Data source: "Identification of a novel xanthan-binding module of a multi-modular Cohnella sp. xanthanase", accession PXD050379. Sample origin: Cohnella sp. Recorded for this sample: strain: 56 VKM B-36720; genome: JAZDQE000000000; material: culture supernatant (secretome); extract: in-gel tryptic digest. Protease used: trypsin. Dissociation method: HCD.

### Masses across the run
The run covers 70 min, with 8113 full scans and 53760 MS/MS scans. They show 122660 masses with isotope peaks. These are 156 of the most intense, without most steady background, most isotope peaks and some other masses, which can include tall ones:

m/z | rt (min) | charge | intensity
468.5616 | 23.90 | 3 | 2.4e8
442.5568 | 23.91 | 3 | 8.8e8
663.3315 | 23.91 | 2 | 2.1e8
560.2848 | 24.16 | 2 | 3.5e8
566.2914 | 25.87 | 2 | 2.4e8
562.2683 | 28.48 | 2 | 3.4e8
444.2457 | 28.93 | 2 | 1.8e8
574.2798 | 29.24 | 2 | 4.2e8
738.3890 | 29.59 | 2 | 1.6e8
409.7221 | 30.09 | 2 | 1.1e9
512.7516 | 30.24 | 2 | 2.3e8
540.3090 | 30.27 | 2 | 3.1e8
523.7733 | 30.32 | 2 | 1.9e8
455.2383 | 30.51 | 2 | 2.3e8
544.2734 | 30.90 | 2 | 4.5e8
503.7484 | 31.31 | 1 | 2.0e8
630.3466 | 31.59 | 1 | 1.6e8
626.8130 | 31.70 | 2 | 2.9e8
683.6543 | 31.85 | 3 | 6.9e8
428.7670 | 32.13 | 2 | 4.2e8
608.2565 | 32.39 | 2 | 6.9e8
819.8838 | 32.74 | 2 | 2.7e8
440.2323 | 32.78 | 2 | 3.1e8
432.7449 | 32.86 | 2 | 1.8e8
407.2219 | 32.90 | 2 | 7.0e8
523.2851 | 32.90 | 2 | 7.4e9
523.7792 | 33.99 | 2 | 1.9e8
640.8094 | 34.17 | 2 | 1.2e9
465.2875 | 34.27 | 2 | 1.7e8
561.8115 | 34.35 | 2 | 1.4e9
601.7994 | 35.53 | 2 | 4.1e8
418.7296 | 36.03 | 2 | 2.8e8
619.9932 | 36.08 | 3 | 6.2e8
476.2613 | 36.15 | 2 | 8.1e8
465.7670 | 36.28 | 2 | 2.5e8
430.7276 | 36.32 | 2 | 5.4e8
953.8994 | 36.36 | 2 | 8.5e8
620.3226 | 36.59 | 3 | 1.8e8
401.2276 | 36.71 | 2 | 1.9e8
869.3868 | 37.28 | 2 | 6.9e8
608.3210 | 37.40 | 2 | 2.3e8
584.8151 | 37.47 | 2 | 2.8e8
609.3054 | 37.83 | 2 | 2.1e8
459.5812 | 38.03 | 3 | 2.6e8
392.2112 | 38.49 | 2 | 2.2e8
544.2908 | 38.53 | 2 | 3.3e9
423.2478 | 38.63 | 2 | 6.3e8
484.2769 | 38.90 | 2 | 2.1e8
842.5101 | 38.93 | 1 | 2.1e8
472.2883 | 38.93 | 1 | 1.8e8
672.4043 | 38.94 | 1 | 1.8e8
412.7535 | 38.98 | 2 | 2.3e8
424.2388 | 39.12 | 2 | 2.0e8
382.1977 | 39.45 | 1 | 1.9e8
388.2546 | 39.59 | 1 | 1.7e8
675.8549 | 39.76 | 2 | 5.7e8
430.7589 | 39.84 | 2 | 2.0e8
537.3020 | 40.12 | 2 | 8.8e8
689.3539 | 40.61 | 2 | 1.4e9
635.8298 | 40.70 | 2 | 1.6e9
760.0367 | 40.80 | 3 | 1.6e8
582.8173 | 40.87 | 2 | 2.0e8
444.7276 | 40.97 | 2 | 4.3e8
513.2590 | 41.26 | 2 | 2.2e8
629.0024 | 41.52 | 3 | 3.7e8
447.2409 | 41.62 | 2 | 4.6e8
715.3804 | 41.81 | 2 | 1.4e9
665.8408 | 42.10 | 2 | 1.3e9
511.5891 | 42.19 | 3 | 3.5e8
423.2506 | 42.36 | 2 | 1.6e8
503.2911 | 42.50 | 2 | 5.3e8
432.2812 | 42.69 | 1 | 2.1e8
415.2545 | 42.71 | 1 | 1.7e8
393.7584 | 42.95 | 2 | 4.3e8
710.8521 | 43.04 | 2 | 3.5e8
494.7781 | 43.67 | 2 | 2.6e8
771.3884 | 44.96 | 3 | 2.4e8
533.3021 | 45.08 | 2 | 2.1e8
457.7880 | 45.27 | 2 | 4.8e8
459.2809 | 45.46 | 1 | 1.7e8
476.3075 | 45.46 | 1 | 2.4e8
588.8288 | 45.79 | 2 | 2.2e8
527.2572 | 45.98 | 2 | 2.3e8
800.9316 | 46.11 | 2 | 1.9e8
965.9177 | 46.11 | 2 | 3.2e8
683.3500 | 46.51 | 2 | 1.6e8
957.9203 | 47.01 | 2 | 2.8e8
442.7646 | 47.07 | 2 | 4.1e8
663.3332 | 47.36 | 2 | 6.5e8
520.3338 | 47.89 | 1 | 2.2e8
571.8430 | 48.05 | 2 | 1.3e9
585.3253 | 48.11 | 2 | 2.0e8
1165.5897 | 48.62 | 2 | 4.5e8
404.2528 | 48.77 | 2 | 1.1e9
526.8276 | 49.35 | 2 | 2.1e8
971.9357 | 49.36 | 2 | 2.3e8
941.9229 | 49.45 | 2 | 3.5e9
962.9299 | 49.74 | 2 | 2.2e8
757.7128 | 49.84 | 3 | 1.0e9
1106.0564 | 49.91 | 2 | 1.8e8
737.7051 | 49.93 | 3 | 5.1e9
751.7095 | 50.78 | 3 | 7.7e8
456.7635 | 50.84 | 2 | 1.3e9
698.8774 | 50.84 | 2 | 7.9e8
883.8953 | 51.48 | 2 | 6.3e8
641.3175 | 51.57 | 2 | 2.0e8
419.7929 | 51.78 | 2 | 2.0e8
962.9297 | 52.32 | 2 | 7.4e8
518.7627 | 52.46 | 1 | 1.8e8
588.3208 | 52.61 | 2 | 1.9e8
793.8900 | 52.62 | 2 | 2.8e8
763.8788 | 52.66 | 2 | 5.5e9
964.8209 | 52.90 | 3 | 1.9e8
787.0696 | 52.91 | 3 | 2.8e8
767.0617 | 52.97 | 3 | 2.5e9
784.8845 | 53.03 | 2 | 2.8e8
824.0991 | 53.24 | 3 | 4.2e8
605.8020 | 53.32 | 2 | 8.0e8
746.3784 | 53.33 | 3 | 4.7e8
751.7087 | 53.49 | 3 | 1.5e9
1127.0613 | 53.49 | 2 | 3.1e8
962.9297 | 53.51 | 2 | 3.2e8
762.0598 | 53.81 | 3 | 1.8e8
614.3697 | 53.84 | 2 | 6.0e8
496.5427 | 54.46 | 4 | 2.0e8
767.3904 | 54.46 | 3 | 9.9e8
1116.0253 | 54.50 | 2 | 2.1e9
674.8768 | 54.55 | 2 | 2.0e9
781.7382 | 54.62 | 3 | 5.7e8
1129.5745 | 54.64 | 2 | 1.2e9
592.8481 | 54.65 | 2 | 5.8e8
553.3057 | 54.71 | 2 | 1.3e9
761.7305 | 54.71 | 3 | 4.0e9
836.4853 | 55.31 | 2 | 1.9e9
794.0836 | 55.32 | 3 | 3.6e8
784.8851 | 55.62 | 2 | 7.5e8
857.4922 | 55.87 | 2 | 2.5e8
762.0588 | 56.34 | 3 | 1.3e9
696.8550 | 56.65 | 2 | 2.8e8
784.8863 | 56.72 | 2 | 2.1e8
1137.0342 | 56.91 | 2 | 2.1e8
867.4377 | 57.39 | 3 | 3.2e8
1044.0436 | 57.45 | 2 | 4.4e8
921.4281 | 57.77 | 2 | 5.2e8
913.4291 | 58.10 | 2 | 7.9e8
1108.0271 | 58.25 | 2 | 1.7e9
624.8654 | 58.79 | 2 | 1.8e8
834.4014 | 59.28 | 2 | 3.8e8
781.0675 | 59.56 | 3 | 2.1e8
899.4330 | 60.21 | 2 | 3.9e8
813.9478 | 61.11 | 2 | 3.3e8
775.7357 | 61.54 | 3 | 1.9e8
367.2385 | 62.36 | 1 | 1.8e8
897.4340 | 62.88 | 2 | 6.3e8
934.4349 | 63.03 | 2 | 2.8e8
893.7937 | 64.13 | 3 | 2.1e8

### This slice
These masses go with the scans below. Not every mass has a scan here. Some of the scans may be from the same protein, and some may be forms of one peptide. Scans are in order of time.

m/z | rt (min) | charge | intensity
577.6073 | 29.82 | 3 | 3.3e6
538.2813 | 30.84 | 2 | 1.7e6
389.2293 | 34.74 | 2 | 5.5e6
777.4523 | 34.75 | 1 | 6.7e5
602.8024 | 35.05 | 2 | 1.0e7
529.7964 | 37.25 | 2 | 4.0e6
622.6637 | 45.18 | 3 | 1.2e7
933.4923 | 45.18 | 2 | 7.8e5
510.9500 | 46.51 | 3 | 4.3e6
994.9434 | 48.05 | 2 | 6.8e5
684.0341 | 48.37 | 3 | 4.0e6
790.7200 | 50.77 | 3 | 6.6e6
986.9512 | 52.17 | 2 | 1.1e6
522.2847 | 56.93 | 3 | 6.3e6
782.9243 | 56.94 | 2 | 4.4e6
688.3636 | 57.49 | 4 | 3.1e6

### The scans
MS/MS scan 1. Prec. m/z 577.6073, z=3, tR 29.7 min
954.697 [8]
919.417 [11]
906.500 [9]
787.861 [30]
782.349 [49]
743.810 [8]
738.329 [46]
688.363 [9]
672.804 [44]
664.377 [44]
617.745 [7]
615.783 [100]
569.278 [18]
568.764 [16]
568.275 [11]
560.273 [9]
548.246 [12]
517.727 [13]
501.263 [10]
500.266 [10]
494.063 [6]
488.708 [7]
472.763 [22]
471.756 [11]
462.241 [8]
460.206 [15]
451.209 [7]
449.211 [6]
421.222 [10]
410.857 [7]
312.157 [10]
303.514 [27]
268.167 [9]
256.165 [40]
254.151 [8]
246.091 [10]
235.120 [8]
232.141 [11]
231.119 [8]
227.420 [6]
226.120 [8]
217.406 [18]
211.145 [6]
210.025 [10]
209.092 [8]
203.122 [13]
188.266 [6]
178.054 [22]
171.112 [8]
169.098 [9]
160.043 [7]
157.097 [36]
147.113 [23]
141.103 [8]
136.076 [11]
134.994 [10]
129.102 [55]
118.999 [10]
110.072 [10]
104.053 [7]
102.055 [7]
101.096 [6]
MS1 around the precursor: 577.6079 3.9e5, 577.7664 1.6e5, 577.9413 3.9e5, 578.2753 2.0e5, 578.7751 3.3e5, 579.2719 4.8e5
Labelled peaks:
- 232.141: y2 +GR
- 782.349: y8
- 919.417: y9 +H
- 460.206: y9++
- 517.727: y10++ +D
- 615.783: y12++ +PV
- 672.804: y13++ +N
- 738.329: y14++ +M
- 787.861: y15++ +V
- 157.097: b2 +GV
- 256.165: b3 +V
- 451.209: y9-H2O++
- 129.102: a2
- 235.120: HP internal
- 246.091: MN internal
- 312.157: PVD internal
- 449.211: PVDH internal
- 102.055: E immonium
- 104.053: M immonium
- 110.072: H immonium
Likeliest peptide: GVVMNPVDHPH(+15.99)GGGEGR
Probability correct: 30%
Other contenders: GVVMNPVDHP(+15.99)HGGGEGR (20%); none of these (50%)
Source protein: Large ribosomal subunit protein uL2 (rplB, A0ABT6T984, Cohnella hashimotonis), if the peptide is right

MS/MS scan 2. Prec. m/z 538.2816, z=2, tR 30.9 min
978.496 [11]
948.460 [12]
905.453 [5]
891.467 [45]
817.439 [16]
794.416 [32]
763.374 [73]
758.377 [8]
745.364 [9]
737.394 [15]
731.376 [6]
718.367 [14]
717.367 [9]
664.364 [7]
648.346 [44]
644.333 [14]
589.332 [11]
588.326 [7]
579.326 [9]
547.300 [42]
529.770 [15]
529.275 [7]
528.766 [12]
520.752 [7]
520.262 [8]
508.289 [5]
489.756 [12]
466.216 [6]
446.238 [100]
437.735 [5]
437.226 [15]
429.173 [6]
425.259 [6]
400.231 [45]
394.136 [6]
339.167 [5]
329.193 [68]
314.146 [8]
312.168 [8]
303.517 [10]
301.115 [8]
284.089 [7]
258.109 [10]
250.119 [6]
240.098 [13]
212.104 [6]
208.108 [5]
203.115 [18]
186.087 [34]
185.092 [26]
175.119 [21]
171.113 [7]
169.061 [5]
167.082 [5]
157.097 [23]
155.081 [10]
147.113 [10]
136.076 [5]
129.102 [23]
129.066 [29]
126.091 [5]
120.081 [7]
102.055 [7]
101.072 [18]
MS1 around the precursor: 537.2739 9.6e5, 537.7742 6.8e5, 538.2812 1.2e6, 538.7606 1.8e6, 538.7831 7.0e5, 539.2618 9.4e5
Labelled peaks:
- 175.119: y1 +R
- 446.238: y4 +SPS
- 644.333: y6 +PT
- 758.377: y7 +N
- 905.453: y8 +F
- 171.113: b1 +(+42.01)-K
- 529.275: b4 +FNP
- 717.367: b6 +TS
- 529.770: precursor-NH3++
- 120.081: F immonium
Likeliest peptide: (+42.01)-KFNPTSPSR
Probability correct: 65%
Other contenders: K(+42.01)FNPTSPSR (5%); none of these (30%)
Source protein: Large ribosomal subunit protein uL2 (rplB, A0ABT6T984, Cohnella hashimotonis), if the peptide is right

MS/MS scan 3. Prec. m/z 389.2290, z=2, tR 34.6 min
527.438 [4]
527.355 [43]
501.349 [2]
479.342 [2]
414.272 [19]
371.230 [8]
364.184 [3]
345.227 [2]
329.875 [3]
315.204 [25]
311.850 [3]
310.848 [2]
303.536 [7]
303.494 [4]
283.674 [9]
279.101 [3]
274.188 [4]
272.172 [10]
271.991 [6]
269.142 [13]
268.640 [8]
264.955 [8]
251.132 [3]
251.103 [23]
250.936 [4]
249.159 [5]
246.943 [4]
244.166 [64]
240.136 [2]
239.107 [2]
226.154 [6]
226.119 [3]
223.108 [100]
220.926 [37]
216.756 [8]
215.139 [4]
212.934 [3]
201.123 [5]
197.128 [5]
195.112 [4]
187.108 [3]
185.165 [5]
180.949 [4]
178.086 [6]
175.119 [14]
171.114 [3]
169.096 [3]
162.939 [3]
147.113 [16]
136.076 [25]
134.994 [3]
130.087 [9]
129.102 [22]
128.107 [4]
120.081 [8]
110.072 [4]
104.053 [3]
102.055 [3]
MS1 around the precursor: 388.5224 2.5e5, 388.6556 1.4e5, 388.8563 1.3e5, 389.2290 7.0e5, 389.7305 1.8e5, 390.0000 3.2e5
Labelled peaks:
- 147.113: y1 +K
- 244.166: y2 +P
- 315.204: y3 +A
- 414.272: y4 +V
- 527.355: y5 +I
- 251.103: b2 +SY
- 364.184: b3 +I
- 129.102: y1-H2O
- 130.087: y1-NH3
- 226.154: y2-H2O
- 223.108: a2
- 169.096: AP internal
- 171.114: VA internal
- 136.076: Y immonium
Likeliest peptide: SYIVAPK
Probability correct: 98%
Other contenders: none found
Source protein: Large ribosomal subunit protein uL2 (rplB, A0ABT6T984, Cohnella hashimotonis)

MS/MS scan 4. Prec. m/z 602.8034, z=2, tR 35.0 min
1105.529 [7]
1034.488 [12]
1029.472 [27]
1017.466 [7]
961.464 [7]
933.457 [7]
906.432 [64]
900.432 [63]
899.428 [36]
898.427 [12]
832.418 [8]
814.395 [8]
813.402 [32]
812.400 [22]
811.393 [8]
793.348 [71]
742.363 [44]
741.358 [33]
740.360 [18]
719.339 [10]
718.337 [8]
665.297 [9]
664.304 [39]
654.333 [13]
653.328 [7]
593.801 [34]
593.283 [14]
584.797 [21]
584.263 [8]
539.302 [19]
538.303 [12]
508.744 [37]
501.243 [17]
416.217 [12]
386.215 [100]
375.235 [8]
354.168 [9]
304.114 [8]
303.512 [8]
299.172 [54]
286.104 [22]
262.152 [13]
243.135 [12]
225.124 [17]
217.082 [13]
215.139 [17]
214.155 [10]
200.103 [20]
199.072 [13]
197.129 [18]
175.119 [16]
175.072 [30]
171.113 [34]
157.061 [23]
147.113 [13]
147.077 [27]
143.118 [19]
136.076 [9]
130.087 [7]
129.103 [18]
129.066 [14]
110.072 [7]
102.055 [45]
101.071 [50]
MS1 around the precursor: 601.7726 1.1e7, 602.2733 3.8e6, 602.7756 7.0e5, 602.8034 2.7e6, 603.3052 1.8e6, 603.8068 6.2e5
Labelled peaks:
- 175.119: y1 +R
- 386.215: y3 +PN
- 501.243: y4 +D
- 664.304: y5 +Y
- 793.348: y6 +E
- 906.432: y7 +I
- 1034.488: y8 +Q
- 1105.529: y9 +A
- 171.113: b2 +VA
- 299.172: b3 +Q
- 1017.466: y8-NH3
- 508.744: y8-H2O++
- 898.427: b8-H2O
- 143.118: a2
- 593.801: precursor-H2O++
- 200.103: AQ internal
- 215.139: IE-CO internal
- 225.124: IE-H2O internal
- 243.135: IE internal
- 101.071: Q immonium
- 102.055: E immonium
- 136.076: Y immonium
Likeliest peptide: VAQIEYDPNR
Probability correct: 99%
Other contenders: none found
Source protein: Large ribosomal subunit protein uL2 (rplB, A0ABT6T984, Cohnella hashimotonis)

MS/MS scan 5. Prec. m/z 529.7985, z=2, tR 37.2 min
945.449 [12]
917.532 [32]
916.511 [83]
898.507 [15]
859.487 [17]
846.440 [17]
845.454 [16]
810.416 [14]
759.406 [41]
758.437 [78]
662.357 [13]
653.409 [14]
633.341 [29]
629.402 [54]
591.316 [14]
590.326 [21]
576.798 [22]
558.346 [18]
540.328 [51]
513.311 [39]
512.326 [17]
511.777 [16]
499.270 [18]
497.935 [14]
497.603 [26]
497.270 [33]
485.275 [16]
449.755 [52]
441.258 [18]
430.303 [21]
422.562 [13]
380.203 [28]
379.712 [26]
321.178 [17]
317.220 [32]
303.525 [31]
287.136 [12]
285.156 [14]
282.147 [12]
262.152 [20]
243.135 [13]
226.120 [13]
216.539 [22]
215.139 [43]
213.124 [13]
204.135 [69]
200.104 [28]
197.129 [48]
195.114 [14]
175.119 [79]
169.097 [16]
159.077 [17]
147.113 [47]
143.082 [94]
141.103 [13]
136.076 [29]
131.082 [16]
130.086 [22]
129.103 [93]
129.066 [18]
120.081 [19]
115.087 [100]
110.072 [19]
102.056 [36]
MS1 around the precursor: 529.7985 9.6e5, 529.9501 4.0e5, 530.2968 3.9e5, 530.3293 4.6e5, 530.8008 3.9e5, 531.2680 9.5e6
Labelled peaks:
- 147.113: y1 +K
- 204.135: y2 +G
- 317.220: y3 +L
- 430.303: y4 +L
- 629.402: y6 +AQ
- 758.437: y7 +E
- 859.487: y8 +T
- 916.511: y9 +G
- 143.082: b2 +AA
- 200.104: b3 +G
- 129.103: y1-H2O
- 130.086: y1-NH3
- 898.507: y9-H2O
- 449.755: y9-H2O++
- 485.275: y10-H2O++
- 115.087: a2
- 102.056: E immonium
Likeliest peptide: AAGTEAQLLGK
Probability correct: 99%
Other contenders: none found
Source protein: Large ribosomal subunit protein uL2 (rplB, A0ABT6T984, Cohnella hashimotonis)

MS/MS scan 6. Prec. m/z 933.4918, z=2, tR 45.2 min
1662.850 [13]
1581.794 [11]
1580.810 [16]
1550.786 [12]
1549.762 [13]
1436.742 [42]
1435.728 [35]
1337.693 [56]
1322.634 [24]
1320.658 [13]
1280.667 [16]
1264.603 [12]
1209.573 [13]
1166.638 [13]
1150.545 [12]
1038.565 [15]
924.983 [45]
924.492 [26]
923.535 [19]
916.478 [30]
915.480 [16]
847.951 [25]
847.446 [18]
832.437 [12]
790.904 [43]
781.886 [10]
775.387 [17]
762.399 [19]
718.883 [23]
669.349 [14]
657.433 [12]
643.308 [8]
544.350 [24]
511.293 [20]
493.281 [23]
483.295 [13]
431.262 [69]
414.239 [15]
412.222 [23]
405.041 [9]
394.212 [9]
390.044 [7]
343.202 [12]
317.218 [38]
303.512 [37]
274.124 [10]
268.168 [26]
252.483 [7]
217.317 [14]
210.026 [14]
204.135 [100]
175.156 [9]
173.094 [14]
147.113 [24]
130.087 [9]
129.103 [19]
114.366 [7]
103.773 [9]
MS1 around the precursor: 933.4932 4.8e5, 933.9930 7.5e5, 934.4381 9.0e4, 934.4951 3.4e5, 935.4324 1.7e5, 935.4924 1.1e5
Labelled peaks:
- 147.113: y1 +K
- 204.135: y2 +G
- 317.218: y3 +I
- 431.262: y4 +N
- 544.350: y5 +I
- 657.433: y6 +L
- 923.535: y8 +HE
- 1038.565: y9 +D
- 1166.638: y10 +Q
- 1280.667: y11 +N
- 1337.693: y12 +G
- 669.349: y12++
- 1436.742: y13 +V
- 718.883: y13++
- 762.399: y14++ +S
- 1580.810: y15 +G
- 790.904: y15++
- 847.446: y16++ +I
- 173.094: b2 +AT
- 343.202: b4 +IG
- 1209.573: b12
- 1322.634: b13 +L
- 1435.728: b14 +I
- 1549.762: b15 +N
- 775.387: b15++
- 1662.850: b16 +I
- 129.103: y1-H2O
- 130.087: y1-NH3
- 414.239: y4-NH3
- 1320.658: y12-NH3
- 781.886: y15-H2O++
- 268.168: b3-H2O
- 412.222: b5-H2O
- 511.293: b6-H2O
- 924.492: precursor-H2O++
- 924.983: precursor-NH3++
- 493.281: HELI internal
- 847.951: y16++ 13C
Likeliest peptide: ATIGSVGNQDHELINIGK
Probability correct: 99%
Other contenders: none found
Source protein: Large ribosomal subunit protein uL2 (rplB, A0ABT6T984, Cohnella hashimotonis)

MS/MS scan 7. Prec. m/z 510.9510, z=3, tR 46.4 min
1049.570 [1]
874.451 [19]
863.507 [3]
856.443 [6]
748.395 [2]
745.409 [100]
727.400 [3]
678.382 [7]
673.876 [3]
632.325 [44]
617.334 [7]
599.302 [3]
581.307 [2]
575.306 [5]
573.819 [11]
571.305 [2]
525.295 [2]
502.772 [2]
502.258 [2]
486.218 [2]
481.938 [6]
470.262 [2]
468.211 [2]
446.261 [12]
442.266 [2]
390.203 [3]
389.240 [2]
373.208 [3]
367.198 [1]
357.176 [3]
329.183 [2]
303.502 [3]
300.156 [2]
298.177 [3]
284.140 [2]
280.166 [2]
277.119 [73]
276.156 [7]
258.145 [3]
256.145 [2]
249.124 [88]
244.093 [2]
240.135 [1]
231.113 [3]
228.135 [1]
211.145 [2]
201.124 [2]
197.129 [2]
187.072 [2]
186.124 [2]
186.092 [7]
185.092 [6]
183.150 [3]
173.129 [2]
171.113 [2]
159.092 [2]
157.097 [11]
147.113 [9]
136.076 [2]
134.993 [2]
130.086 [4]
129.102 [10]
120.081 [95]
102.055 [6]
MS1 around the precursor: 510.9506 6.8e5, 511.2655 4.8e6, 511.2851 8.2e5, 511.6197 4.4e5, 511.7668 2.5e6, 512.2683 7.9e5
Labelled peaks:
- 147.113: y1 +K
- 367.198: y3 +GY
- 678.382: y6 +PTL
- 863.507: y8 +GK
- 1049.570: y9 +W
- 525.295: y9++
- 573.819: y10++ +P
- 617.334: y11++ +S
- 673.876: y12++ +L
- 481.938: y13+++ +P
- 185.092: b2 +SP
- 298.177: b3 +L
- 129.102: y1-H2O
- 130.086: y1-NH3
- 280.166: b3-H2O
- 157.097: a2
- 136.076: Y immonium
- 159.092: W immonium
Likeliest peptide: SPLSPWGKPTLGYK
Probability correct: 90%
Other contenders: none found
Source protein: Large ribosomal subunit protein uL2 (rplB, A0ABT6T984, Cohnella hashimotonis)
Apparently also in the isolation window: FELGEGLEK/2 at m/z 511.27, with y2 276.156, b2 277.119, y3 389.240, b3 390.203, y4 446.261, y5 575.306, y6 632.325, y7 745.409, y8 874.451

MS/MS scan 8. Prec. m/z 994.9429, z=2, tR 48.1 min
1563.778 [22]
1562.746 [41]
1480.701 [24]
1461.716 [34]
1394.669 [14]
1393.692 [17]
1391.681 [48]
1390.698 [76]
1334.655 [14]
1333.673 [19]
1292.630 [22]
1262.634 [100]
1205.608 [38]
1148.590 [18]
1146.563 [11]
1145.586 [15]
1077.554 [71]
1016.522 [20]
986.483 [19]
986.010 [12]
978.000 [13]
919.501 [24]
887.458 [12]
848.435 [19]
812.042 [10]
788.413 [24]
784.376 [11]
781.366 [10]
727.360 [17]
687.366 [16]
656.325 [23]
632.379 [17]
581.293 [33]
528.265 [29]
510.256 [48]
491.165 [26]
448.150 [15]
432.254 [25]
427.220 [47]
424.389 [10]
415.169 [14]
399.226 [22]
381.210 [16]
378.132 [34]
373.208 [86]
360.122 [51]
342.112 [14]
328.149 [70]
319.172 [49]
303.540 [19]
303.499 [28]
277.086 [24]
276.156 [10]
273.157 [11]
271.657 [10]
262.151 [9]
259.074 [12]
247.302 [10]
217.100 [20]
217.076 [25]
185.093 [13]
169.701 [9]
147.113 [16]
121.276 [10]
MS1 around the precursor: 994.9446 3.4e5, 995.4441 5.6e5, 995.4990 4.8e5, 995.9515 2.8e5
Labelled peaks:
- 147.113: y1 +K
- 276.156: y2 +E
- 373.208: y3 +P
- 687.366: y6 +TNV
- 788.413: y7 +T
- 1016.522: y9 +EV
- 1292.630: y11 +FE
- 1393.692: y12 +T
- 1480.701: y13 +S
- 277.086: b2 +EM(+15.99)
- 378.132: b3 +T
- 259.074: b2-H2O
- 360.122: b3-H2O
- 491.165: b4-H2O
Likeliest peptide: EM(+15.99)TMSTFEEVTTNVPEK
Probability correct: 99%
Other contenders: none found
Source protein: Large ribosomal subunit protein uL2 (rplB, A0ABT6T984, Cohnella hashimotonis)

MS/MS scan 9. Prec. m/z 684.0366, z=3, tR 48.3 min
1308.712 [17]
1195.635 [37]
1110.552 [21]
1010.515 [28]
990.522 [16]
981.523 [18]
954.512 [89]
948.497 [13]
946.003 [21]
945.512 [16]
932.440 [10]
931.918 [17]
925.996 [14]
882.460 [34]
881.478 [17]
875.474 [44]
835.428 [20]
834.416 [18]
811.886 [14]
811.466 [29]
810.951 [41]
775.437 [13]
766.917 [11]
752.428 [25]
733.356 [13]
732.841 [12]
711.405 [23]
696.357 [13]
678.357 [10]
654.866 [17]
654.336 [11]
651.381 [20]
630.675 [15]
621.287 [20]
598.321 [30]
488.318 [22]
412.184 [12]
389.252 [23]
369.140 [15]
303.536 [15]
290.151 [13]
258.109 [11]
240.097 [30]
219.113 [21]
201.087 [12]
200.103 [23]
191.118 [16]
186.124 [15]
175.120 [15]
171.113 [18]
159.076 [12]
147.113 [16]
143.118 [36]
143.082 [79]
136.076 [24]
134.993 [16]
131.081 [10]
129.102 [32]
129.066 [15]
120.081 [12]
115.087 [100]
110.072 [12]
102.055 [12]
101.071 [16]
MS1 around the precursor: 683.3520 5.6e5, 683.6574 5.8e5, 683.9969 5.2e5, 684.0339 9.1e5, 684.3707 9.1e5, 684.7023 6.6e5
Against scan 5, the neutral mass is about 991.51 Da heavier. Shared peaks include scan 5's b2 and b3. Shifted by that mass: scan 5's y2 to 1195.635 (y10 here), y3 to 1308.712 (y11 here).
Labelled peaks:
- 175.120: y1 +R
- 389.252: y3 +TI
- 488.318: y4 +V
- 651.381: y5 +Y
- 752.428: y6 +T
- 881.478: y7 +E
- 1010.515: y8 +E
- 1195.635: y10 +GK
- 598.321: y10++
- 1308.712: y11 +L
- 654.866: y11++
- 711.405: y12++ +L
- 775.437: y13++ +Q
- 810.951: y14++ +A
- 875.474: y15++ +E
- 925.996: y16++ +T
- 954.512: y17++ +G
- 143.082: b2 +AA
- 200.103: b3 +G
- 186.124: y3-H2O++
- 766.917: y13-NH3++
- 945.512: y17-H2O++
- 946.003: y17-NH3++
- 981.523: y18-NH3++
- 412.184: b5-H2O
- 115.087: a2
- 678.357: precursor-NH3+++
- 129.066: AG internal
- 131.081: GT-CO internal
- 143.118: LG-CO internal
- 159.076: GT internal
- 171.113: LG internal
- 201.087: EA internal
- 101.071: Q immonium
- 102.055: E immonium
- 136.076: Y immonium
Likeliest peptide: AAGTEAQLLGKEETYVTIR
Probability correct: 99%
Other contenders: none found
Source protein: Large ribosomal subunit protein uL2 (rplB, A0ABT6T984, Cohnella hashimotonis)

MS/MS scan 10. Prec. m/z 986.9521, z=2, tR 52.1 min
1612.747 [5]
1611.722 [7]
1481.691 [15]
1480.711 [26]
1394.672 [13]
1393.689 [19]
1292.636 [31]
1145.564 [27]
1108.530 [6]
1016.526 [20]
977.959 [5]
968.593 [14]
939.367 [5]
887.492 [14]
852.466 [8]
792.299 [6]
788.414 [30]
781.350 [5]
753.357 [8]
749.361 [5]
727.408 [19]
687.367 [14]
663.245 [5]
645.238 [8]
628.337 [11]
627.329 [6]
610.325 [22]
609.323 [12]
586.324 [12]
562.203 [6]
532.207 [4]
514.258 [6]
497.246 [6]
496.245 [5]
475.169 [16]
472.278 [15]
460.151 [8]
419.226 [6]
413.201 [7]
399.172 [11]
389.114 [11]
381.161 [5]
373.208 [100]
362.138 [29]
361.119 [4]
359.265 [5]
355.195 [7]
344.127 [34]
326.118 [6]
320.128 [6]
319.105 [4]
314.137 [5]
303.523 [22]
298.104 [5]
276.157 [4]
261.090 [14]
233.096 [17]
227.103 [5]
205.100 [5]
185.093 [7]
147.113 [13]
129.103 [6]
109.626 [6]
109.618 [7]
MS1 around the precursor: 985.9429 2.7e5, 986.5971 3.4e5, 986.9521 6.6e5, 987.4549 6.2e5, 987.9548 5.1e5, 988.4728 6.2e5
Compared with scan 8, this peptide measures about 15.98 Da lighter. Recurring here: that scan's y2, y3, y6, y7, y9, y11, y12 and y13.
Labelled peaks:
- 147.113: y1 +K
- 276.157: y2 +E
- 373.208: y3 +P
- 472.278: y4 +V
- 586.324: y5 +N
- 687.367: y6 +T
- 788.414: y7 +T
- 887.492: y8 +V
- 1016.526: y9 +E
- 1145.564: y10 +E
- 1292.636: y11 +F
- 1393.689: y12 +T
- 1480.711: y13 +S
- 261.090: b2 +EM
- 362.138: b3 +T
- 129.103: y1-H2O
- 355.195: y3-H2O
- 344.127: b3-H2O
- 475.169: b4-H2O
- 562.203: b5-H2O
- 663.245: b6-H2O
- 939.367: b8-H2O
- 233.096: a2
- 227.103: PE internal
- 320.128: TMS internal
Likeliest peptide: EMTMSTFEEVTTNVPEK
Probability correct: 99%
Other contenders: none found
Source protein: Large ribosomal subunit protein uL2 (rplB, A0ABT6T984, Cohnella hashimotonis)

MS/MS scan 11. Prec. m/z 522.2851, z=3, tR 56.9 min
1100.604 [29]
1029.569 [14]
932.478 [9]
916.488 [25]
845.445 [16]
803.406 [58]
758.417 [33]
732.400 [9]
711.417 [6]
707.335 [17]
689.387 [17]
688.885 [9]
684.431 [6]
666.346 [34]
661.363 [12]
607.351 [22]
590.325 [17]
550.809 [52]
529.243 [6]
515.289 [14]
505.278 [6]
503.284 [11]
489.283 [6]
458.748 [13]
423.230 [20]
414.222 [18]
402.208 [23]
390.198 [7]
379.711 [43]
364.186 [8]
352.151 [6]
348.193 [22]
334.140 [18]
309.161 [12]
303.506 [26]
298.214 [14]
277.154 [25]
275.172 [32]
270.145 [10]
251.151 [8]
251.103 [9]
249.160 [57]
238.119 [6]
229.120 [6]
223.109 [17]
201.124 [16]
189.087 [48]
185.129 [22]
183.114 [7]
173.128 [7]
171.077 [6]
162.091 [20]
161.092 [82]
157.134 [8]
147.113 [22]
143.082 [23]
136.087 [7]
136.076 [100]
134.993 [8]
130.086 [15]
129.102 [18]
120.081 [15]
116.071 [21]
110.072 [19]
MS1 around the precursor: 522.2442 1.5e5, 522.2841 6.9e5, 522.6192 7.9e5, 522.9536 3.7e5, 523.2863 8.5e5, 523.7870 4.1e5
Labelled peaks:
- 147.113: y1 +K
- 275.172: y3 +GA
- 390.198: y4 +D
- 503.284: y5 +L
- 666.346: y6 +Y
- 803.406: y7 +H
- 402.208: y7++
- 916.488: y8 +I
- 458.748: y8++
- 1029.569: y9 +L
- 515.289: y9++
- 1100.604: y10 +A
- 550.809: y10++
- 607.351: y11++ +I
- 688.885: y12++ +Y
- 732.400: y13++ +S
- 189.087: b2 +TS
- 352.151: b3 +Y
- 129.102: y1-H2O
- 130.086: y1-NH3
- 201.124: y2-NH3
- 171.077: b2-H2O
- 334.140: b3-H2O
- 161.092: a2
- 157.134: IA-CO internal
- 185.129: IA internal
- 223.109: SY-CO internal
- 229.120: LD internal
- 249.160: YI-CO internal
- 251.103: SY internal
- 251.151: IH internal
- 277.154: YI internal
- 298.214: IAL internal
- 348.193: YIA internal
- 364.186: SYI internal
- 529.243: HYLD internal
- 110.072: H immonium
- 136.076: Y immonium
Likeliest peptide: TSYIALIHYLDGAK
Probability correct: 99%
Other contenders: none found
Source protein: Large ribosomal subunit protein uL2 (rplB, A0ABT6T984, Cohnella hashimotonis)

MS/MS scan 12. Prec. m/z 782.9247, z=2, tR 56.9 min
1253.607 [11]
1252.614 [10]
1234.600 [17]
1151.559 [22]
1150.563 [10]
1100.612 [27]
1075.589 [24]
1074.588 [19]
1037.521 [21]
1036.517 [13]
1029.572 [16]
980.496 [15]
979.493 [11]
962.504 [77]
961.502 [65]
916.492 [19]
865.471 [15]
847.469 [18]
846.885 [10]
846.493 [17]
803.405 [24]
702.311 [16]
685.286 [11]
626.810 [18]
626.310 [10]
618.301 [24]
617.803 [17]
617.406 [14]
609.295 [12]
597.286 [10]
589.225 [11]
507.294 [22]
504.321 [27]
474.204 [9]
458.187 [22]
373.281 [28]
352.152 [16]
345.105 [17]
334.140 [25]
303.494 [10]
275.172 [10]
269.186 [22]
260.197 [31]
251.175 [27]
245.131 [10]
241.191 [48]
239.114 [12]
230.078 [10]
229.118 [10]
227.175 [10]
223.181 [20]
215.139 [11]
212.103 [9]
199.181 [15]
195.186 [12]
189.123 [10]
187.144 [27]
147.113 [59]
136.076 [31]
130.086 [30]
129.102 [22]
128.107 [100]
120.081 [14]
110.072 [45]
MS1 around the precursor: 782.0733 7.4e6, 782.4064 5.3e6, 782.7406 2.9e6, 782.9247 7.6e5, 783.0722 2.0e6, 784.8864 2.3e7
Same neutral mass as scan 11, at another charge and at about the same time. Recurring here: scan 11's b3, y1, y3, y7, y8, y9 and y10.
Labelled peaks:
- 147.113: y1 +K
- 275.172: y3 +GA
- 803.405: y7
- 916.492: y8 +I
- 1029.572: y9 +L
- 1100.612: y10 +A
- 352.152: b3 +TSY
- 129.102: y1-H2O
- 130.086: y1-NH3
- 334.140: b3-H2O
- 110.072: H immonium
- 136.076: Y immonium
Likeliest peptide: TSYIALIHYLDGAK
Probability correct: 99%
Other contenders: none found
Source protein: Large ribosomal subunit protein uL2 (rplB, A0ABT6T984, Cohnella hashimotonis)

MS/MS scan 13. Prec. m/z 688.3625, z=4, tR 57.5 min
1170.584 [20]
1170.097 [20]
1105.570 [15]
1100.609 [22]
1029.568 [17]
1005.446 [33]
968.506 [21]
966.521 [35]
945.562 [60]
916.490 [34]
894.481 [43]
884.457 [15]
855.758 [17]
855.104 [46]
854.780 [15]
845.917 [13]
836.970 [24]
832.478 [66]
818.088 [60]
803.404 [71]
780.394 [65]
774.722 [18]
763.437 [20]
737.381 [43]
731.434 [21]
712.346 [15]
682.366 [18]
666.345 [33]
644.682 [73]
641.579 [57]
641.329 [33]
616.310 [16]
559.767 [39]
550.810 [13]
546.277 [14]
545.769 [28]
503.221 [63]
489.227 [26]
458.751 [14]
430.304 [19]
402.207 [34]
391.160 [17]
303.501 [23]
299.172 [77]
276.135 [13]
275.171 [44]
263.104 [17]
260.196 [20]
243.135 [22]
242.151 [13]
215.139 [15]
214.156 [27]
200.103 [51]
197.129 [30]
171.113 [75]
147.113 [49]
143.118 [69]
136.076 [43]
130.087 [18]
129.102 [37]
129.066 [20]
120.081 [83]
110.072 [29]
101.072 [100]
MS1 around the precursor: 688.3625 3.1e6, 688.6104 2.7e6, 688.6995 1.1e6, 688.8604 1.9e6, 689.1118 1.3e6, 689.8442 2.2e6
Against scan 12, the neutral mass is about 1185.59 Da heavier. Shared peaks include scan 12's y1, y3, y7, y8, y9 and y10.
Labelled peaks:
- 147.113: y1 +K
- 275.171: y3 +GA
- 666.345: y6 +YLD
- 803.404: y7 +H
- 402.207: y7++
- 916.490: y8 +I
- 458.751: y8++
- 1029.568: y9 +L
- 1100.609: y10 +A
- 550.810: y10++
- 966.521: y17++
- 644.682: y17+++
- 1105.570: y19++ +YD
- 737.381: y19+++
- 1170.097: y20++ +E
- 780.394: y20+++
- 818.088: y21+++ +I
- 884.457: y23+++ +AQ
- 171.113: b2 +VA
- 299.172: b3 +Q
- 129.102: y1-H2O
- 130.087: y1-NH3
- 143.118: a2
- 129.066: GA internal
- 200.103: AQ internal
- 214.156: QI-CO internal
- 215.139: IE-CO internal
- 242.151: QI internal
- 243.135: IE internal
- 101.072: Q immonium
- 110.072: H immonium
- 136.076: Y immonium
Likeliest peptide: VAQIEYDPNRTSYIALIHYLDGAK
Probability correct: 99%
Other contenders: none found
Source protein: Large ribosomal subunit protein uL2 (rplB, A0ABT6T984, Cohnella hashimotonis)

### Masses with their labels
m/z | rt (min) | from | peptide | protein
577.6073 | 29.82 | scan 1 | GVVMNPVDHPH(+15.99)GGGEGR (only a guess) | rplB, if the peptide is right
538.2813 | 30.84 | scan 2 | (+42.01)-KFNPTSPSR (uncertain) | rplB, if the peptide is right
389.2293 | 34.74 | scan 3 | SYIVAPK | rplB
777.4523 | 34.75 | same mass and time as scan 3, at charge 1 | SYIVAPK | rplB
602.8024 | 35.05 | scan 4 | VAQIEYDPNR | rplB
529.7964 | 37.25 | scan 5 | AAGTEAQLLGK | rplB
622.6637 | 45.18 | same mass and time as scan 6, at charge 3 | ATIGSVGNQDHELINIGK | rplB
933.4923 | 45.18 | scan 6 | ATIGSVGNQDHELINIGK | rplB
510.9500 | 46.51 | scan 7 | SPLSPWGKPTLGYK | rplB
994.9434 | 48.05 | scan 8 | EM(+15.99)TMSTFEEVTTNVPEK | rplB
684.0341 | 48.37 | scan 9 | AAGTEAQLLGKEETYVTIR | rplB
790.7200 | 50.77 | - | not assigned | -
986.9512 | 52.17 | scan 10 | EMTMSTFEEVTTNVPEK | rplB
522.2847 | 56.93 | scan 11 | TSYIALIHYLDGAK | rplB
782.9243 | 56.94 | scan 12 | TSYIALIHYLDGAK | rplB
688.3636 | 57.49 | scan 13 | VAQIEYDPNRTSYIALIHYLDGAK | rplB

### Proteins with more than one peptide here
- Scans 3, 4, 5, 6, 7, 8, 9, 10, 11, 12 and 13: 9 peptides of Large ribosomal subunit protein uL2 (rplB, A0ABT6T984, Cohnella hashimotonis). These scans cover residues 15-31, 78-108, 157-175, 190-207 and 245-258 of its 275 residues. Scans 1 and 2 may belong here too.